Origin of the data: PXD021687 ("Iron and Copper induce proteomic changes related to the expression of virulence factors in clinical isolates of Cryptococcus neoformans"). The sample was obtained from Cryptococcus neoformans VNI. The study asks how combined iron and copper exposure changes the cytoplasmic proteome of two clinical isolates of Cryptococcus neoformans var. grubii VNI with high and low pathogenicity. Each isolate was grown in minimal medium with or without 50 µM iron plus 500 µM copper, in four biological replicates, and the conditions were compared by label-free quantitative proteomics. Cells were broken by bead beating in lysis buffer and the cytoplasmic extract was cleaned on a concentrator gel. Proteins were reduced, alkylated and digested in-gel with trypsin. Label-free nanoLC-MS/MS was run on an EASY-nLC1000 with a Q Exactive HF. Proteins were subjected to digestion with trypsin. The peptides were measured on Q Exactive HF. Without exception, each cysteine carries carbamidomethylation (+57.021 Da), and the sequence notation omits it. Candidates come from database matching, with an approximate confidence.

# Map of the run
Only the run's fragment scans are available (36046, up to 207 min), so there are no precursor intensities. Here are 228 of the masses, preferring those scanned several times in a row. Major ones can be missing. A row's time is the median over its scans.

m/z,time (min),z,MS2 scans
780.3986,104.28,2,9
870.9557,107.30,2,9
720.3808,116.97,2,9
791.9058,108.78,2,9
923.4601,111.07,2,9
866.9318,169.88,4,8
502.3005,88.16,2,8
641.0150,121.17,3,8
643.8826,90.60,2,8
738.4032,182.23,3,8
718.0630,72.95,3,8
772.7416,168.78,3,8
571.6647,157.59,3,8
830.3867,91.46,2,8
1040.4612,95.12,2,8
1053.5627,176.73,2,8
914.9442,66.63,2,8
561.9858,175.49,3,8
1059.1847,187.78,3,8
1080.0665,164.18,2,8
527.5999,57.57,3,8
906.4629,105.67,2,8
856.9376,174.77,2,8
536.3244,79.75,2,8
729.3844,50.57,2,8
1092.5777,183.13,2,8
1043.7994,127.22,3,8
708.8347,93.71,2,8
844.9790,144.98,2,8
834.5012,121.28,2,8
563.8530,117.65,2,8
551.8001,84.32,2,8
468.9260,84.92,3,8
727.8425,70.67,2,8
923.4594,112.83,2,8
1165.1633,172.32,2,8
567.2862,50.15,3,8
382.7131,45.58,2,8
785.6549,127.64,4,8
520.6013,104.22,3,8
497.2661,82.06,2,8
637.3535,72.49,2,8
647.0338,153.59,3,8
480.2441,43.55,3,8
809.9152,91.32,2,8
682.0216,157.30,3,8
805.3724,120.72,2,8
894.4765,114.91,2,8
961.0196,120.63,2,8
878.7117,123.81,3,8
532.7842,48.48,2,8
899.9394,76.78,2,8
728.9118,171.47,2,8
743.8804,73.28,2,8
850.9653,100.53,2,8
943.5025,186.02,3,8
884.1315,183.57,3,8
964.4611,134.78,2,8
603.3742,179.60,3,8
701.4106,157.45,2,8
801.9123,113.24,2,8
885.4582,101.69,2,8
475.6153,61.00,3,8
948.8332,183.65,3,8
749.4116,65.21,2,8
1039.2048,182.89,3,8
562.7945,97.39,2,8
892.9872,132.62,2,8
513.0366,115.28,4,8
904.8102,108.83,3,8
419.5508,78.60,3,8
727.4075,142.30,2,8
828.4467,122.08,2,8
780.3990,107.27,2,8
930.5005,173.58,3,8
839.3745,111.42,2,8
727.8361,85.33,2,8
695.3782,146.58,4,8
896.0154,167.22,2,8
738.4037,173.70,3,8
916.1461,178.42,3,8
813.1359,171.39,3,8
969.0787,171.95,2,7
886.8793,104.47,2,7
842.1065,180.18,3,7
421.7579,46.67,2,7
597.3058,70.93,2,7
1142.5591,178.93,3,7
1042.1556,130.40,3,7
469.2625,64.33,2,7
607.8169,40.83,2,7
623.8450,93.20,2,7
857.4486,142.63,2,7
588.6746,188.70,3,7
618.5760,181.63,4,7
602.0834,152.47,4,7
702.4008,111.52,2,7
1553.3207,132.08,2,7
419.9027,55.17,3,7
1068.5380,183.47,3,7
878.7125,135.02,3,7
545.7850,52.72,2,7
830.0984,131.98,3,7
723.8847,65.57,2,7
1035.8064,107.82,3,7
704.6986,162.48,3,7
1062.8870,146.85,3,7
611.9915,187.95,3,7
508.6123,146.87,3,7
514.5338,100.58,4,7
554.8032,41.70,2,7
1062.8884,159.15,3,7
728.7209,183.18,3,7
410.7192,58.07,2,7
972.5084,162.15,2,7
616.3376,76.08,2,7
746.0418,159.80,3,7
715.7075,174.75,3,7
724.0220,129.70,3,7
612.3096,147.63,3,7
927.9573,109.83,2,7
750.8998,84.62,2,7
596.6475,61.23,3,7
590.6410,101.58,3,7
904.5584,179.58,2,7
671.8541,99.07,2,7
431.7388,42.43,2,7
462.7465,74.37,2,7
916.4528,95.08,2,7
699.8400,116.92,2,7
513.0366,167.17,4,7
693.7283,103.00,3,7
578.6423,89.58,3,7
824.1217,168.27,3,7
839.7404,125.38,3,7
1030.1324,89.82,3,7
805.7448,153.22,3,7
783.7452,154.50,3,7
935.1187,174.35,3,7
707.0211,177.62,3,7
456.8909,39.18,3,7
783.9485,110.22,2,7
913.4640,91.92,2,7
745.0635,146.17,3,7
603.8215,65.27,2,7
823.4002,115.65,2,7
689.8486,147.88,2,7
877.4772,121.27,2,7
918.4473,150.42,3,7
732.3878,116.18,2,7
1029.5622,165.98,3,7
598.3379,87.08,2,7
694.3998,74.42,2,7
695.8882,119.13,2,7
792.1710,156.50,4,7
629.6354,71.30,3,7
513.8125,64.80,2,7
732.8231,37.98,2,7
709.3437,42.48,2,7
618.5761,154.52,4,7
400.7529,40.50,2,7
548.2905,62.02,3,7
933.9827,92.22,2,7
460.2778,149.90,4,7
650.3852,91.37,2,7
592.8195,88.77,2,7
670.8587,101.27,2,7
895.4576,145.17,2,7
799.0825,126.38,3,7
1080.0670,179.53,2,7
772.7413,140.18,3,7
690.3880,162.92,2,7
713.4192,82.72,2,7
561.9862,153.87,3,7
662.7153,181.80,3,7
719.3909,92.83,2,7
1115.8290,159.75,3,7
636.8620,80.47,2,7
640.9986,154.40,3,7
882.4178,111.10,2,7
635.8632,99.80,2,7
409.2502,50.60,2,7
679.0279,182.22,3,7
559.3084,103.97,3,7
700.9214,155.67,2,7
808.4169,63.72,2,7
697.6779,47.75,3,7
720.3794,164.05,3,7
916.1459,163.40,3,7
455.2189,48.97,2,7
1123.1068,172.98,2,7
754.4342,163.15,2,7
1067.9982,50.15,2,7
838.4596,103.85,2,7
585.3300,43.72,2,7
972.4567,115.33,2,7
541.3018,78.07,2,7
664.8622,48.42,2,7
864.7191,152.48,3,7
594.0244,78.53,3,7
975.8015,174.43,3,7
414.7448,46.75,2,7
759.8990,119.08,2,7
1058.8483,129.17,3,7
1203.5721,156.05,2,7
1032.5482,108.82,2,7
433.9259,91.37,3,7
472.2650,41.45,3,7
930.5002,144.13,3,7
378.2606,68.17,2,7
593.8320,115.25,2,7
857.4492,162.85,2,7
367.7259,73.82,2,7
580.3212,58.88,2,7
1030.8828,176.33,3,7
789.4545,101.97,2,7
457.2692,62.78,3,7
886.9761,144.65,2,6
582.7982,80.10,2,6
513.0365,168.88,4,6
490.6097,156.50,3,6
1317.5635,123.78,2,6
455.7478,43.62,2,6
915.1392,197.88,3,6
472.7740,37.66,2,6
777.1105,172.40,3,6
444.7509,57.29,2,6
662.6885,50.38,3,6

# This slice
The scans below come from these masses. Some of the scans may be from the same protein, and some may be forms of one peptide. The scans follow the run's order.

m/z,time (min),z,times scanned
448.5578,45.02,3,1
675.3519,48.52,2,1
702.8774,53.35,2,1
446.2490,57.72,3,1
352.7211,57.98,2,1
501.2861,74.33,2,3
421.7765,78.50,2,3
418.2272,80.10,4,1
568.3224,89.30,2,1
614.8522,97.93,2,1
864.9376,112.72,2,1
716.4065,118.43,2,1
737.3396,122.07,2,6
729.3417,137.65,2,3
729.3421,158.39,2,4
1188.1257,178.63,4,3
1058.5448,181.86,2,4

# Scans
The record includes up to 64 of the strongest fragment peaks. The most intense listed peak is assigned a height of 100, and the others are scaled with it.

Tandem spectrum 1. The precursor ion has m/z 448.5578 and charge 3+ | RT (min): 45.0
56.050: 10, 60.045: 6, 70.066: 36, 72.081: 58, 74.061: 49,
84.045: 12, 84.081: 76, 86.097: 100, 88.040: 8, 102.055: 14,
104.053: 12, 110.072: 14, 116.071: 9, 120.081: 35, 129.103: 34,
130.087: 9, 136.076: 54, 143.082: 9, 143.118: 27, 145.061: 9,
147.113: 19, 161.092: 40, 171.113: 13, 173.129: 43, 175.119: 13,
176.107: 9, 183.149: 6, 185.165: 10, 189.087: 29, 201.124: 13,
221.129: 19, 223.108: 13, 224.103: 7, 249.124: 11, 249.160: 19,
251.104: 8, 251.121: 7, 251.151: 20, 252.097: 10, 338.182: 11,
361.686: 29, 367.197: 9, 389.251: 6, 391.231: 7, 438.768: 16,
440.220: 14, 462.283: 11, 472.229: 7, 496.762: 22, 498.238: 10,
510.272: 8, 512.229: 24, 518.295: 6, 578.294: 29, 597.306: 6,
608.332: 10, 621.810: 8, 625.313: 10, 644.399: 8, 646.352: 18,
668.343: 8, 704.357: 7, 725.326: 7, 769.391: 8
Proposed sequence: TSYLNDEAKFR
ID confidence: almost certain, 99%
Alternatives: none
Protein: Transaldolase (CNAG_01984, J9VV89)
Fragment assignments:
  60.05 imm(S)
  74.06 a1
  84.05 imm(E-H2O)
  84.08 imm(K-NH3)
  86.10 imm(L/I)
  88.04 imm(D)
  102.06 imm(E)
  120.08 imm(F)
  136.08 imm(Y)
  161.09 a2
  175.12 y1
  189.09 b2
  440.22 y7²⁺
  496.76 y8²⁺
  578.29 y9²⁺
  621.81 y10²⁺
Another precursor seems to contribute: KPVHLTAVMGYK (3+), giving y1 147.11, y3 367.20, b4 462.28, y4 498.24, y5 597.31, y6 668.34, y7 769.39

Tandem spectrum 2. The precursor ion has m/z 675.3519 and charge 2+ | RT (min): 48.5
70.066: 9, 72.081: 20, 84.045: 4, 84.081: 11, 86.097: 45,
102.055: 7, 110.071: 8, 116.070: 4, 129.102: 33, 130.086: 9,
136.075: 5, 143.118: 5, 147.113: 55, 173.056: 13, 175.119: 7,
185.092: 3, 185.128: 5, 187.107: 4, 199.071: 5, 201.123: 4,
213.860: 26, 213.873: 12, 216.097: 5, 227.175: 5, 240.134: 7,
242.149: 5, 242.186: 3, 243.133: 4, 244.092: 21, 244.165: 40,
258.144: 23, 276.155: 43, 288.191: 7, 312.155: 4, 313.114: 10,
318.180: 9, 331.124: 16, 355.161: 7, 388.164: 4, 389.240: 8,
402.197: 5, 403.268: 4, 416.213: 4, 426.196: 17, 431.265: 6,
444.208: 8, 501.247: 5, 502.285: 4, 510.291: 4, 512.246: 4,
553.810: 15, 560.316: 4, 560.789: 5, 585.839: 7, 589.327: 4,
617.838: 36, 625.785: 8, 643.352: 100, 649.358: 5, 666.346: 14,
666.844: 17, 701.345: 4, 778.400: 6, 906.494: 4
Proposed sequence: DGASLKEM[+15.9949]LIEK
ID confidence: almost certain, 99%
Alternatives: none
Protein: Transaldolase (CNAG_01984, J9VV89)
Fragment assignments:
  84.05 imm(E-H2O)
  84.08 imm(K-NH3)
  86.10 imm(L/I)
  102.06 imm(E)
  129.10 y1-H2O
  130.09 y1-NH3
  147.11 y1
  173.06 b2
  201.12 int SL
  216.10 a3
  227.18 int LI
  242.19 int LK
  243.13 int IE
  244.09 b3
  258.14 y2-H2O
  276.16 y2
  313.11 b4-H2O
  331.12 b4
  389.24 y3
  416.21 a5
  426.20 b5-H2O
  444.21 b5
  510.29 y8²⁺
  553.81 y9²⁺
  585.84 y11-CH4SO²⁺
  589.33 y10²⁺
  617.84 y11²⁺
  643.35 p-CH4SO²⁺
  649.36 y5
  666.35 p-H2O²⁺
  666.84 p-NH3²⁺
  701.35 b7
  778.40 y6
  906.49 y7

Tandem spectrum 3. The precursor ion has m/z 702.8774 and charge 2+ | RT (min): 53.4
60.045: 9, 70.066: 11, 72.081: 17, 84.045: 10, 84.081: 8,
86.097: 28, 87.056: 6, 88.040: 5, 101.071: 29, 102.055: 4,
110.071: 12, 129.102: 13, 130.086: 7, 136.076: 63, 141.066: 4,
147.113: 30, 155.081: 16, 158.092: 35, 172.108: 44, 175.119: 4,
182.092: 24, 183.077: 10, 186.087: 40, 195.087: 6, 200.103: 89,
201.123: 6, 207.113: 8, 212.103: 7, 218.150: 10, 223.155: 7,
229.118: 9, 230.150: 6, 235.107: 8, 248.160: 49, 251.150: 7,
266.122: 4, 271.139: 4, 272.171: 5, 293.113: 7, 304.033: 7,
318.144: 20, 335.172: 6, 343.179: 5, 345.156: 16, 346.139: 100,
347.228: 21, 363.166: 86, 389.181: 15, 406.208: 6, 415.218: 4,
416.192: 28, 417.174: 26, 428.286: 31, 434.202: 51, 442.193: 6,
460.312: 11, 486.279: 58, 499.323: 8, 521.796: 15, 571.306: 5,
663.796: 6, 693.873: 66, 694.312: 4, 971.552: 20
Proposed sequence: QAYAPNSNVLVTK
ID confidence: almost certain, 99%
Alternatives: none
Protein: Glycosyl hydrolase (CNAG_05077, J9VLL9)
Fragment assignments:
  60.05 imm(S)
  70.07 imm(P)
  72.08 imm(V)
  84.05 imm(Q-NH3)
  84.08 imm(K-NH3)
  86.10 imm(L/I)
  87.06 imm(N)
  101.07 a1
  129.10 y1-H2O
  130.09 y1-NH3
  136.08 imm(Y)
  147.11 y1
  172.11 a2
  182.09 b2-H2O
  183.08 b2-NH3
  200.10 b2
  201.12 int VT
  207.11 int AY-CO
  212.10 int PN
  230.15 y2-H2O
  235.11 int AY
  248.16 y2
  335.17 a3
  345.16 b3-H2O
  346.14 b3-NH3
  347.23 y3
  363.17 b3
  406.21 a4
  416.19 b4-H2O
  417.17 b4-NH3
  434.20 b4
  460.31 y4
  486.28 y9²⁺
  521.80 y10²⁺
  693.87 p-H2O²⁺
  971.55 y9

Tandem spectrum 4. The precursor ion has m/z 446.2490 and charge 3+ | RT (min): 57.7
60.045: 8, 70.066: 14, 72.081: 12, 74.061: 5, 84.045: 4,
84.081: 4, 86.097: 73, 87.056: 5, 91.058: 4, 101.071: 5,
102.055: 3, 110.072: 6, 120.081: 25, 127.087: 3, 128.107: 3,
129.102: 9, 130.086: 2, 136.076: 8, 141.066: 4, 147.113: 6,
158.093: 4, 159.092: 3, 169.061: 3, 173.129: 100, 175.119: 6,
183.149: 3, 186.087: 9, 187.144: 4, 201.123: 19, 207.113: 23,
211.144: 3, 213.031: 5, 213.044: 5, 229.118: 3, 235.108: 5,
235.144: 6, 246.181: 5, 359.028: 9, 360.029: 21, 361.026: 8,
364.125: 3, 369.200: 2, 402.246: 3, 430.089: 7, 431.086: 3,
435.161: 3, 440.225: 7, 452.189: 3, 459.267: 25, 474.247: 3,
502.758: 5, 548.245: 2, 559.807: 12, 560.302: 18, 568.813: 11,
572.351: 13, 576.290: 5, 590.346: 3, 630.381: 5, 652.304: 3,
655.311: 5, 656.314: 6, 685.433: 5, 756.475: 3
Proposed sequence: SIQDHALIGNLR
ID confidence: almost certain, 99%
Alternatives: none
Protein: Glycosyl hydrolase (CNAG_05077, J9VLL9)
Fragment assignments:
  60.05 a1
  84.05 imm(Q-NH3)
  86.10 imm(L/I)
  87.06 imm(N)
  101.07 imm(Q)
  110.07 imm(H)
  158.09 y1-NH3
  173.13 a2
  175.12 y1
  201.12 b2
  402.25 y3
  452.19 int QDHA
  459.27 y4
  559.81 y10-H2O²⁺
  560.30 y10-NH3²⁺
  568.81 y10²⁺
  572.35 y5
  652.30 b6
  685.43 y6
  756.48 y7

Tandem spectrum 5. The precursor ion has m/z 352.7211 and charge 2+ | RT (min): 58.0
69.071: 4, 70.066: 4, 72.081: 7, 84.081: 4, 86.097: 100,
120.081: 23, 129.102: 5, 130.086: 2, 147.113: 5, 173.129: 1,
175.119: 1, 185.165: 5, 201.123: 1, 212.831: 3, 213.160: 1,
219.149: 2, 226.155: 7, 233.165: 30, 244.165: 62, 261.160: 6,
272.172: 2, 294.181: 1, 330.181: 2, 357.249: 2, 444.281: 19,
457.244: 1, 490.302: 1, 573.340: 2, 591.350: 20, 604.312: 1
Proposed sequence: no reliable match

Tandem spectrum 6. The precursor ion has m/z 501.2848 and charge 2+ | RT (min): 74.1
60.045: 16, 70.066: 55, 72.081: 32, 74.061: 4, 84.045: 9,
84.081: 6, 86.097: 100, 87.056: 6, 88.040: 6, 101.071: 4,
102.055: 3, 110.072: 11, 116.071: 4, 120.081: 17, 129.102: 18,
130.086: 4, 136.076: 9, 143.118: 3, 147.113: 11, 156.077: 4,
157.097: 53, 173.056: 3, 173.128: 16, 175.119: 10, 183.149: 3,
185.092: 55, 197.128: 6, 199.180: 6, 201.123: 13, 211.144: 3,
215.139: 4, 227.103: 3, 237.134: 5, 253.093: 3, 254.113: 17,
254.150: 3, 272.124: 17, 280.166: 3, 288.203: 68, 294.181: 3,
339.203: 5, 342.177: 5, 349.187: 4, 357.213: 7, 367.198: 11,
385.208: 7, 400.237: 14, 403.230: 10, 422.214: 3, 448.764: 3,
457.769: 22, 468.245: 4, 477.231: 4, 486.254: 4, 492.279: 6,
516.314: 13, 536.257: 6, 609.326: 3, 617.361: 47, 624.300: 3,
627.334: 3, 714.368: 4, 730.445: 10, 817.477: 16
Proposed sequence: SPSLTLDLR
ID confidence: almost certain, 99%
Alternatives: none
Protein: Glycosyl hydrolase (CNAG_05077, J9VLL9)
Fragment assignments:
  60.05 a1
  70.07 imm(P)
  74.06 imm(T)
  86.10 imm(L/I)
  88.04 imm(D)
  157.10 a2
  173.13 int SL-CO
  175.12 y1
  185.09 b2
  197.13 int LT-H2O
  201.12 int SL
  215.14 int LT
  254.11 b3-H2O
  272.12 b3
  288.20 y2
  357.21 y6-NH3²⁺
  367.20 b4-H2O
  385.21 b4
  400.24 y7-H2O²⁺
  403.23 y3
  448.76 y8-H2O²⁺
  457.77 y8²⁺
  468.25 b5-H2O
  486.25 b5
  492.28 p-H2O²⁺
  516.31 y4
  617.36 y5
  627.33 int PSLTLD
  714.37 b7
  730.45 y6
  817.48 y7

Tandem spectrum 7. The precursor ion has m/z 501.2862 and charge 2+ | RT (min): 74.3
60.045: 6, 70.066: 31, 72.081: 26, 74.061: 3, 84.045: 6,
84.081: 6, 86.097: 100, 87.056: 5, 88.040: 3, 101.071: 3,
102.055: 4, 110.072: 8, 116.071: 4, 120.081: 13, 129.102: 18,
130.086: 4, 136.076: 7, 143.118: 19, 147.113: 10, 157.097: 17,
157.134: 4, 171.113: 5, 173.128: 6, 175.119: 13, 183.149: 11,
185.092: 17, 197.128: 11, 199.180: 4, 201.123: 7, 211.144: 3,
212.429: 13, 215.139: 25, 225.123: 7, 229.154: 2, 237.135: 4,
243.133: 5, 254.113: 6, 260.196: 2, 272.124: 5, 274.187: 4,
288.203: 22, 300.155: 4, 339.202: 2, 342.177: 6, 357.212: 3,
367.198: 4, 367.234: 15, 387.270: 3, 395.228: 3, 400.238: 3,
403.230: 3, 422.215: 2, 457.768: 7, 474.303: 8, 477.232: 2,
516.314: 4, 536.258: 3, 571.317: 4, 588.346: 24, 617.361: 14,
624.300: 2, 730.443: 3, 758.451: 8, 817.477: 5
The same precursor as scan 6 and at about the same time. The peaks in common include scan 6's y1, y2, y3, y4, y5, y6, y7 and y8²⁺.
Proposed sequence: SPSLTLDLR
ID confidence: almost certain, 99%
Alternatives: none
Protein: Glycosyl hydrolase (CNAG_05077, J9VLL9)
Fragment assignments:
  60.05 a1
  70.07 imm(P)
  74.06 imm(T)
  86.10 imm(L/I)
  88.04 imm(D)
  157.10 a2
  173.13 int SL-CO
  175.12 y1
  185.09 b2
  197.13 int LT-H2O
  201.12 int SL
  215.14 int LT
  254.11 b3-H2O
  272.12 b3
  288.20 y2
  357.21 y6-NH3²⁺
  367.20 b4-H2O
  400.24 y7-H2O²⁺
  403.23 y3
  457.77 y8²⁺
  516.31 y4
  617.36 y5
  730.44 y6
  817.48 y7
Another precursor seems to contribute: ELGINSLVR (2+), giving b2 243.13, y2 274.19, b3 300.16, y3 387.27, y4 474.30, y5 588.35, y7 758.45

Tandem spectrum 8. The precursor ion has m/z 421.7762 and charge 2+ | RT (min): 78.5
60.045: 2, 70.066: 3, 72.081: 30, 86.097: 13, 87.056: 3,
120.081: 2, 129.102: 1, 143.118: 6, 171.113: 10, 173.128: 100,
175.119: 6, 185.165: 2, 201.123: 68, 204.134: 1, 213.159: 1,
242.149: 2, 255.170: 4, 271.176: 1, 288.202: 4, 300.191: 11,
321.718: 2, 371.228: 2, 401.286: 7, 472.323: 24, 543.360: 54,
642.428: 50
Proposed sequence: SLVAALIR
ID confidence: almost certain, 99%
Alternatives: none
Protein: Glycosyl hydrolase (CNAG_05077, J9VLL9)
Fragment assignments:
  60.05 a1
  72.08 imm(V)
  86.10 imm(L/I)
  143.12 int VA-CO
  171.11 int VA
  173.13 a2
  175.12 y1
  185.17 int LV-CO
  201.12 b2
  213.16 int LV
  242.15 int VAA
  271.18 y2-NH3
  288.20 y2
  300.19 b3
  321.72 y6²⁺
  371.23 b4
  401.29 y3
  472.32 y4
  543.36 y5
  642.43 y6

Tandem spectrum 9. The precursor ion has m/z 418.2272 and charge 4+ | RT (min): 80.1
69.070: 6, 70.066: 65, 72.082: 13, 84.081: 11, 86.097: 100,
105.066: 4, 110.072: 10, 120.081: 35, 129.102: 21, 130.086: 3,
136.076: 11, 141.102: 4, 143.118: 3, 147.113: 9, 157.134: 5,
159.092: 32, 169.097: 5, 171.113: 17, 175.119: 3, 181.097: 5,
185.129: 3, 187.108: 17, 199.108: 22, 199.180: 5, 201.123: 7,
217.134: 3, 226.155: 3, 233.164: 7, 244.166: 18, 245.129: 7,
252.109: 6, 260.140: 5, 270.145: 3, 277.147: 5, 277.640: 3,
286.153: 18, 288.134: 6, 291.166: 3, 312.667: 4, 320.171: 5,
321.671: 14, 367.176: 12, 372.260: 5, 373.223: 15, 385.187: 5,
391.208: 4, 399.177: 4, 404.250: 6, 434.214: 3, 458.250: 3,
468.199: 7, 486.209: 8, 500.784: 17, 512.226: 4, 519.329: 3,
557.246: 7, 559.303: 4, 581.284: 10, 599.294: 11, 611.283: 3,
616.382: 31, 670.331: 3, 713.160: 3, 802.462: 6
Proposed sequence: GGHFSIAPTWPFKPK
ID confidence: almost certain, 99%
Alternatives: none
Protein: Glycosyl hydrolase (CNAG_05077, J9VLL9)
Fragment assignments:
  70.07 imm(P)
  84.08 imm(K-NH3)
  86.10 imm(L/I)
  110.07 imm(H)
  120.08 imm(F)
  129.10 y1-H2O
  130.09 y1-NH3
  141.10 int AP-CO
  147.11 y1
  157.13 int IA-CO
  159.09 imm(W)
  169.10 int AP
  171.11 int PT-CO
  181.10 int PT-H2O
  185.13 int IA
  199.11 int PT
  201.12 int SI
  217.13 int PF-CO
  226.16 y2-H2O
  244.17 y2
  245.13 int PF
  252.11 b3
  260.14 int TW-CO
  270.15 int APT
  288.13 int TW
  367.18 int PTW-H2O
  372.26 y3
  373.22 int PFK
  385.19 int PTW
  399.18 b4
  468.20 b5-H2O
  486.21 b5
  500.78 y8²⁺
  519.33 y4
  559.30 int WPFK
  581.28 b6-H2O
  599.29 b6
  616.38 y5
  670.33 b7
  802.46 y6

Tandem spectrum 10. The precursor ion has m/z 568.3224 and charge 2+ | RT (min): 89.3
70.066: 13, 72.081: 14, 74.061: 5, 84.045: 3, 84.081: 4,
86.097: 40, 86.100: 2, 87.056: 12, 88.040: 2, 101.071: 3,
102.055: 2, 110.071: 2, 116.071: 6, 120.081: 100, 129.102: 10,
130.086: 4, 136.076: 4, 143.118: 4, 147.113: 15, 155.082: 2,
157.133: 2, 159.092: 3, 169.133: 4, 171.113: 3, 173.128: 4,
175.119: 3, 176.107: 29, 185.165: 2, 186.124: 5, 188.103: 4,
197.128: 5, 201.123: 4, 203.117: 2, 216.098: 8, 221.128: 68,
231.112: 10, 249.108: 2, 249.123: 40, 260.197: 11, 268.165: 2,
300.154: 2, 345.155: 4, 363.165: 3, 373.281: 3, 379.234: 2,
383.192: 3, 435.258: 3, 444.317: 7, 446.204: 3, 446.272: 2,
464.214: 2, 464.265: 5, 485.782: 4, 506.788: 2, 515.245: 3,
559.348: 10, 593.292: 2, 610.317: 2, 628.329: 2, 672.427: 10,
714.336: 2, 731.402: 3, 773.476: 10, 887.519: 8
Proposed sequence: FTNTLDAILK
ID confidence: almost certain, 99%
Alternatives: none
Protein: Glycosyl hydrolase (CNAG_05077, J9VLL9)
Fragment assignments:
  74.06 imm(T)
  84.08 imm(K-NH3)
  86.10 imm(L/I)
  87.06 imm(N)
  88.04 imm(D)
  120.08 imm(F)
  129.10 y1-H2O
  130.09 y1-NH3
  147.11 y1
  188.10 int TN-CO
  216.10 int TN
  221.13 a2
  231.11 b2-H2O
  249.12 b2
  260.20 y2
  300.15 int LDA
  345.16 b3-H2O
  363.17 b3
  373.28 y3
  435.26 y8-H2O²⁺
  444.32 y4
  446.20 b4-H2O
  464.21 b4
  485.78 y9-H2O²⁺
  559.35 y5
  672.43 y6
  773.48 y7
  887.52 y8

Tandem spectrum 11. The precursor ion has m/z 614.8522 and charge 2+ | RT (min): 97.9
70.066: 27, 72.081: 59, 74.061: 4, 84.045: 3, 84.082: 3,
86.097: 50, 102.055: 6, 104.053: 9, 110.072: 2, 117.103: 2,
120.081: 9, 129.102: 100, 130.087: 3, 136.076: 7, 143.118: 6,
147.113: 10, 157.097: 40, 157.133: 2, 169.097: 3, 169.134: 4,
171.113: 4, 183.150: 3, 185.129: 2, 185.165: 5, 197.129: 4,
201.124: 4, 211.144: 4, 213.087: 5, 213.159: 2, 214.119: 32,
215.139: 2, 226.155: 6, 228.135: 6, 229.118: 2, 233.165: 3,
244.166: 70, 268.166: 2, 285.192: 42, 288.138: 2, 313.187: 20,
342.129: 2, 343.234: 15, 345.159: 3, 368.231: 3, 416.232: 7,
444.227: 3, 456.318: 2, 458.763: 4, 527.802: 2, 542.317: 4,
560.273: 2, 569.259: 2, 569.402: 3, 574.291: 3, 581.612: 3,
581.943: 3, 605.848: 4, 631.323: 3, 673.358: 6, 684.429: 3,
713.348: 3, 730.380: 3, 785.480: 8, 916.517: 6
Proposed sequence: GVGVMTDLLVPK
ID confidence: almost certain, 99%
Alternatives: none
Protein: Glycosyl hydrolase (CNAG_05077, J9VLL9)
Fragment assignments:
  70.07 imm(P)
  72.08 imm(V)
  74.06 imm(T)
  84.08 imm(K-NH3)
  86.10 imm(L/I)
  104.05 imm(M)
  129.10 a2
  130.09 y1-NH3
  147.11 y1
  157.10 b2
  169.13 int VP-CO
  185.17 int LV-CO
  197.13 int VP
  201.12 int DL-CO
  213.16 int LV
  214.12 b3
  226.16 y2-H2O
  229.12 int DL
  244.17 y2
  285.19 a4
  288.14 int GVM
  313.19 b4
  343.23 y3
  416.23 a5
  444.23 b5
  456.32 y4
  458.76 y8²⁺
  527.80 y10-H2O²⁺
  569.40 y5
  605.85 p-H2O²⁺
  684.43 y6
  785.48 y7
  916.52 y8

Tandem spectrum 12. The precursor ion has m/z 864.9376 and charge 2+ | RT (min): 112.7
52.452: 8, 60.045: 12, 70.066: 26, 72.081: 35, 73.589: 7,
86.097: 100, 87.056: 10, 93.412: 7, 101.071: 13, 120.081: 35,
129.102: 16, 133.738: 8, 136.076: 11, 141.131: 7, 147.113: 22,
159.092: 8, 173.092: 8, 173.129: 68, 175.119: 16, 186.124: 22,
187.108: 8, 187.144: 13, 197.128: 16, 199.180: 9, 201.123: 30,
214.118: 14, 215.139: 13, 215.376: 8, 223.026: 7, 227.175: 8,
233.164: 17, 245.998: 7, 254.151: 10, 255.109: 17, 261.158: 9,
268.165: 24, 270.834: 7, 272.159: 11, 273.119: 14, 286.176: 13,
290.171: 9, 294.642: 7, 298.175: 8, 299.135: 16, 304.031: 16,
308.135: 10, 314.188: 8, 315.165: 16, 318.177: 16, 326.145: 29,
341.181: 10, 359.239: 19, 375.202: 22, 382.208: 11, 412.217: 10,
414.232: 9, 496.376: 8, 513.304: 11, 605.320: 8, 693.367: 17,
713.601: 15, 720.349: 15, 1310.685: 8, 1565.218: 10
Proposed sequence: no peptide assigned

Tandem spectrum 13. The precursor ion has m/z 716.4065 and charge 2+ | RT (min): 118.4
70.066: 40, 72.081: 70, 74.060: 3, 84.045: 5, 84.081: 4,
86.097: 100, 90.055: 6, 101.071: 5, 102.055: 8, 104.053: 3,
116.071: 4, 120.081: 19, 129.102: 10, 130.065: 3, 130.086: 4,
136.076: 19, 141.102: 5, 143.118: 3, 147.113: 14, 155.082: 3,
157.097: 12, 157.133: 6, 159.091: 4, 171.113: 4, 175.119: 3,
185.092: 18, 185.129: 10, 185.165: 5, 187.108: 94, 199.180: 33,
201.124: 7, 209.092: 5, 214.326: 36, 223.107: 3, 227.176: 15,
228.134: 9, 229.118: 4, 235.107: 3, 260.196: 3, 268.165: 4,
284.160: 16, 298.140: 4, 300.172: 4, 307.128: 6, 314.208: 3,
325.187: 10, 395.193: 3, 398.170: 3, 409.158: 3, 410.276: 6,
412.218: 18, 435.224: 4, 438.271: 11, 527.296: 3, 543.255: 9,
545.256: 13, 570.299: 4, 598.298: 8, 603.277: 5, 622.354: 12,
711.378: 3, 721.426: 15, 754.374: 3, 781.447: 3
Proposed sequence: SPVQWIVGASFIK
ID confidence: almost certain, 99%
Alternatives: none
Protein: Major aspartyl peptidase 1 (cnap1, J9VS02)
Fragment assignments:
  70.07 imm(P)
  72.08 imm(V)
  84.05 imm(Q-NH3)
  84.08 imm(K-NH3)
  86.10 imm(L/I)
  101.07 imm(Q)
  120.08 imm(F)
  129.10 y1-H2O
  130.09 y1-NH3
  147.11 y1
  157.10 a2
  159.09 imm(W)
  185.09 b2
  228.13 int VQ
  235.11 int SF
  260.20 y2
  284.16 b3
  300.17 int WI
  325.19 int PVQ
  395.19 b4-NH3
  412.22 b4
  527.30 int VQWI
  570.30 a5
  598.30 b5
  622.35 y6
  711.38 b6
  721.43 y7

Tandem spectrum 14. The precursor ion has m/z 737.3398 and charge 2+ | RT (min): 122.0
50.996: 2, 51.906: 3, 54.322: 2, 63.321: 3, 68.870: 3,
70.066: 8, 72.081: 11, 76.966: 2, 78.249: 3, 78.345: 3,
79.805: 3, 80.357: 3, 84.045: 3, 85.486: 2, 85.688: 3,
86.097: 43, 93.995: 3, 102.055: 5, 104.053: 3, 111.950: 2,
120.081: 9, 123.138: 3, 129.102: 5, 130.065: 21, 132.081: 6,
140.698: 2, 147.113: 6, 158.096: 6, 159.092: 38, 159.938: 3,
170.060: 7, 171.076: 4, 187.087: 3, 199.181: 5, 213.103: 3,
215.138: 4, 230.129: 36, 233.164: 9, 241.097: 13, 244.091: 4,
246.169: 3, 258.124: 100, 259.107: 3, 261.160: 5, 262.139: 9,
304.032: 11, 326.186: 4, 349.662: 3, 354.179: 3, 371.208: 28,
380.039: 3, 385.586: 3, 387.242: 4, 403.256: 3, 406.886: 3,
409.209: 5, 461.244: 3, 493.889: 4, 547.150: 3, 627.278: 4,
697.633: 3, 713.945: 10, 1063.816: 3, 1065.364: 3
Proposed sequence: WALFDDVM[+15.9949]AFDK
ID confidence: almost certain, 99%
Alternatives: none
Protein: Transaldolase (CNAG_01984, J9VV89)
Fragment assignments:
  72.08 imm(V)
  86.10 imm(L/I)
  104.05 imm(M)
  120.08 imm(F)
  129.10 y1-H2O
  147.11 y1
  159.09 imm(W)
  230.13 a2
  233.16 int LF-CO
  258.12 b2
  261.16 int LF
  262.14 y2
  371.21 b3
  409.21 y3
  627.28 y5

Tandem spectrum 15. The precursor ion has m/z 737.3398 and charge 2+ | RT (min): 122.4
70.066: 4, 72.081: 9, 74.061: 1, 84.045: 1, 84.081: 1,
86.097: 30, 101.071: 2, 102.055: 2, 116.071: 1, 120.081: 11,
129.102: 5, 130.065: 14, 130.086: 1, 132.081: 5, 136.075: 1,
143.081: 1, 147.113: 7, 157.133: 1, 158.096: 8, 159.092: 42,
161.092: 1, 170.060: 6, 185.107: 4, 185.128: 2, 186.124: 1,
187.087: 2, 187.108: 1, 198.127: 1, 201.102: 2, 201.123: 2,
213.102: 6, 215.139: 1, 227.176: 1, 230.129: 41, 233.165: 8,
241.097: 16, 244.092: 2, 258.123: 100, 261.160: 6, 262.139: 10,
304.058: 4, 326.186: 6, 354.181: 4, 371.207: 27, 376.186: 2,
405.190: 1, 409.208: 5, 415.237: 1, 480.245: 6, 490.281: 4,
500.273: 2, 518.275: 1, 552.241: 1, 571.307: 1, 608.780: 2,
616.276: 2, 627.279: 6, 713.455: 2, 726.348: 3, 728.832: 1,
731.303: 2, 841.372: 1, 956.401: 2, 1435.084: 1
The same precursor as scan 14 and at about the same time. Recurring here: scan 14's b2, b3, y1, y2, y3 and y5.
Proposed sequence: WALFDDVM[+15.9949]AFDK
ID confidence: almost certain, 99%
Alternatives: none
Protein: Transaldolase (CNAG_01984, J9VV89)
Fragment assignments:
  72.08 imm(V)
  84.08 imm(K-NH3)
  86.10 imm(L/I)
  120.08 imm(F)
  129.10 y1-H2O
  130.09 y1-NH3
  147.11 y1
  157.13 int AL-CO
  159.09 imm(W)
  185.13 int AL
  230.13 a2
  233.17 int LF-CO
  258.12 b2
  261.16 int LF
  262.14 y2
  371.21 b3
  376.19 int LFD
  409.21 y3
  480.25 y4
  490.28 a4
  518.28 b4
  552.24 y9²⁺
  608.78 y10²⁺
  627.28 y5
  726.35 y6
  728.83 p-NH3²⁺
  841.37 y7
  956.40 y8

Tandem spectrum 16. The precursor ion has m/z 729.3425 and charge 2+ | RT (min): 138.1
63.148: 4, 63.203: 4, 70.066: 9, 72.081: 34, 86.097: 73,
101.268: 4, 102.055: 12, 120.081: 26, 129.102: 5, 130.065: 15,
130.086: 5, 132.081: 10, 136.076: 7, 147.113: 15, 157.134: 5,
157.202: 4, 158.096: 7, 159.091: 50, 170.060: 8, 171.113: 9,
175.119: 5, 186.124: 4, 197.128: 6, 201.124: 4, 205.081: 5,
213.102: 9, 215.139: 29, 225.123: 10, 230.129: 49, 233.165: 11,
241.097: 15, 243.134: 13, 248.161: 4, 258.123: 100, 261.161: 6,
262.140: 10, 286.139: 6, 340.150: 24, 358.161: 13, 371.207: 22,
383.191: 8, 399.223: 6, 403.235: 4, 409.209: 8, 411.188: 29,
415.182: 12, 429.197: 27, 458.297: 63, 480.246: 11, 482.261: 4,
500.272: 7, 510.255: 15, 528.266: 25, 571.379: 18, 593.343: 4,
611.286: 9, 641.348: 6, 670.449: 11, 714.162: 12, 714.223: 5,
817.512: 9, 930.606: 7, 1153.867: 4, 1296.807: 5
Compared with scan 14, this peptide measures about 15.99 Da lighter. Shared peaks include scan 14's b2, b3, y1, y2 and y3. Moved by the same mass: scan 14's y5 to 611.29.
Proposed sequence: WALFDDVMAFDK
ID confidence: almost certain, 99%
Alternatives: none
Protein: Transaldolase (CNAG_01984, J9VV89)
Fragment assignments:
  72.08 imm(V)
  86.10 imm(L/I)
  120.08 imm(F)
  129.10 y1-H2O
  130.09 y1-NH3
  147.11 y1
  159.09 imm(W)
  230.13 a2
  233.17 int LF-CO
  258.12 b2
  261.16 int LF
  262.14 y2
  371.21 b3
  409.21 y3
  480.25 y4
  611.29 y5
Another precursor seems to contribute: EIDAVLFVLPITK (2+), giving b2 243.13, y2 248.16, b3 358.16, b4 429.20, y4 458.30, b5 528.27, y5 571.38, b6 641.35, y6 670.45, y7 817.51, y8 930.61

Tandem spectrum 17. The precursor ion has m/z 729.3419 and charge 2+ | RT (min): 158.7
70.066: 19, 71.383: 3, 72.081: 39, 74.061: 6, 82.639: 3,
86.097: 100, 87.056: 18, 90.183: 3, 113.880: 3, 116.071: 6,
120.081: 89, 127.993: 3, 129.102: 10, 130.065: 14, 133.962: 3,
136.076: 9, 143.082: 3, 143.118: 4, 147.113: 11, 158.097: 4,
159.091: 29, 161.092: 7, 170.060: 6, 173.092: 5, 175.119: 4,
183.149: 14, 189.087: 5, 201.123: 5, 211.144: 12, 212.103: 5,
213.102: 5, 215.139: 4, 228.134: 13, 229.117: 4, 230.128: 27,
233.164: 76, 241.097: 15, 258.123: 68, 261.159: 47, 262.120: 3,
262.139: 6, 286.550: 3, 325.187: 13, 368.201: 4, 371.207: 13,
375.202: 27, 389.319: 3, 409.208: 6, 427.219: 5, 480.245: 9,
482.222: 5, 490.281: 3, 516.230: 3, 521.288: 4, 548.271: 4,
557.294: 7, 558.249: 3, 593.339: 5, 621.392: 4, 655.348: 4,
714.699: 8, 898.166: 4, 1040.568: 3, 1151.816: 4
The same precursor as scan 16, but 21 min later. Recurring here: that scan's b2, b3, y1, y2, y3 and y4.
Proposed sequence: WALFDDVMAFDK
ID confidence: almost certain, 99%
Alternatives: none
Protein: Transaldolase (CNAG_01984, J9VV89)
Fragment assignments:
  72.08 imm(V)
  86.10 imm(L/I)
  120.08 imm(F)
  129.10 y1-H2O
  147.11 y1
  159.09 imm(W)
  230.13 a2
  233.16 int LF-CO
  258.12 b2
  261.16 int LF
  262.14 y2
  371.21 b3
  409.21 y3
  480.25 y4

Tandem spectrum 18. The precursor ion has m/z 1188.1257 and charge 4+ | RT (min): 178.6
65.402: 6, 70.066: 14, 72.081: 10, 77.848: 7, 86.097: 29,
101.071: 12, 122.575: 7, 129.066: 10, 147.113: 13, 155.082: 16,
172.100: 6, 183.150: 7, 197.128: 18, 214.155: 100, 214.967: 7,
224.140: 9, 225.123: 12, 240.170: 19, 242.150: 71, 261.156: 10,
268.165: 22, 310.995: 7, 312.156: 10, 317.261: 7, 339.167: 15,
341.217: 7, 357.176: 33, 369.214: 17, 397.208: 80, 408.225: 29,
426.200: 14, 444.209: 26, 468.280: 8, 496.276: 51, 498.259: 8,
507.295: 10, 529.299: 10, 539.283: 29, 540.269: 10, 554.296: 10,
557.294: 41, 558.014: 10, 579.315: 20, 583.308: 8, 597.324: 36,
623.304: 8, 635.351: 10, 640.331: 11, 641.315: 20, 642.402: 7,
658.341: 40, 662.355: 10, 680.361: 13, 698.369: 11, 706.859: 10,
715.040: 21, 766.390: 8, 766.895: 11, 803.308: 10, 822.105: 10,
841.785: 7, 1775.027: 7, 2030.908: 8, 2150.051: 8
Proposed sequence: not identified

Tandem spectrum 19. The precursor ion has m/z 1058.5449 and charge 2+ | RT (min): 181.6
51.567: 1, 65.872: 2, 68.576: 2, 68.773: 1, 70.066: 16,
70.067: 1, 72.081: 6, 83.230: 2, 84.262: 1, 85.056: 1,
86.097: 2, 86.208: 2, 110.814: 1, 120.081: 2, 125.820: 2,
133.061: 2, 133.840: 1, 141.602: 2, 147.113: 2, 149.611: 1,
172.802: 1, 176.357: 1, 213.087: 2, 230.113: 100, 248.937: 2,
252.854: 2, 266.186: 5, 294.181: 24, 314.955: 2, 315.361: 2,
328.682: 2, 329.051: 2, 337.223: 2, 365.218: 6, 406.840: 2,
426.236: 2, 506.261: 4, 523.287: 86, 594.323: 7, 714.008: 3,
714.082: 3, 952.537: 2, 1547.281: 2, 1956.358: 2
Proposed sequence: no reliable match

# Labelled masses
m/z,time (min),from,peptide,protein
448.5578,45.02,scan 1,TSYLNDEAKFR,Transaldolase (J9VV89)
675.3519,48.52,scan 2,DGASLKEM[+15.9949]LIEK,Transaldolase (J9VV89)
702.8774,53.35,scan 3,QAYAPNSNVLVTK,Glycosyl hydrolase (J9VLL9)
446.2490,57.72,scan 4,SIQDHALIGNLR,Glycosyl hydrolase (J9VLL9)
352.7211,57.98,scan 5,not assigned,-
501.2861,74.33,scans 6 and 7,SPSLTLDLR,Glycosyl hydrolase (J9VLL9)
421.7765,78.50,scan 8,SLVAALIR,Glycosyl hydrolase (J9VLL9)
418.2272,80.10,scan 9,GGHFSIAPTWPFKPK,Glycosyl hydrolase (J9VLL9)
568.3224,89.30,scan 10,FTNTLDAILK,Glycosyl hydrolase (J9VLL9)
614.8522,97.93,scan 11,GVGVMTDLLVPK,Glycosyl hydrolase (J9VLL9)
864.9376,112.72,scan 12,not assigned,-
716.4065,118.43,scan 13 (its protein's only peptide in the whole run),SPVQWIVGASFIK,cnap1 (rests on one peptide)
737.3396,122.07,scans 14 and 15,WALFDDVM[+15.9949]AFDK,Transaldolase (J9VV89)
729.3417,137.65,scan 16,WALFDDVMAFDK,Transaldolase (J9VV89)
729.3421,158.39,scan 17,WALFDDVMAFDK,Transaldolase (J9VV89)
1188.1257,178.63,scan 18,not assigned,-
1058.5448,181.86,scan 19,not assigned,-

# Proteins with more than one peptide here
- Scans 1, 2, 14, 15, 16 and 17: 3 peptides of Transaldolase (CNAG_01984, J9VV89). These scans cover residues 276-298 and 309-320 of its 323 residues.
- Scans 3, 4, 6, 7, 8, 9, 10 and 11: 7 peptides of Glycosyl hydrolase (CNAG_05077, J9VLL9). These scans cover residues 30-41, 75-102, 108-119, 187-195, 295-302 and 588-597 of its 714 residues.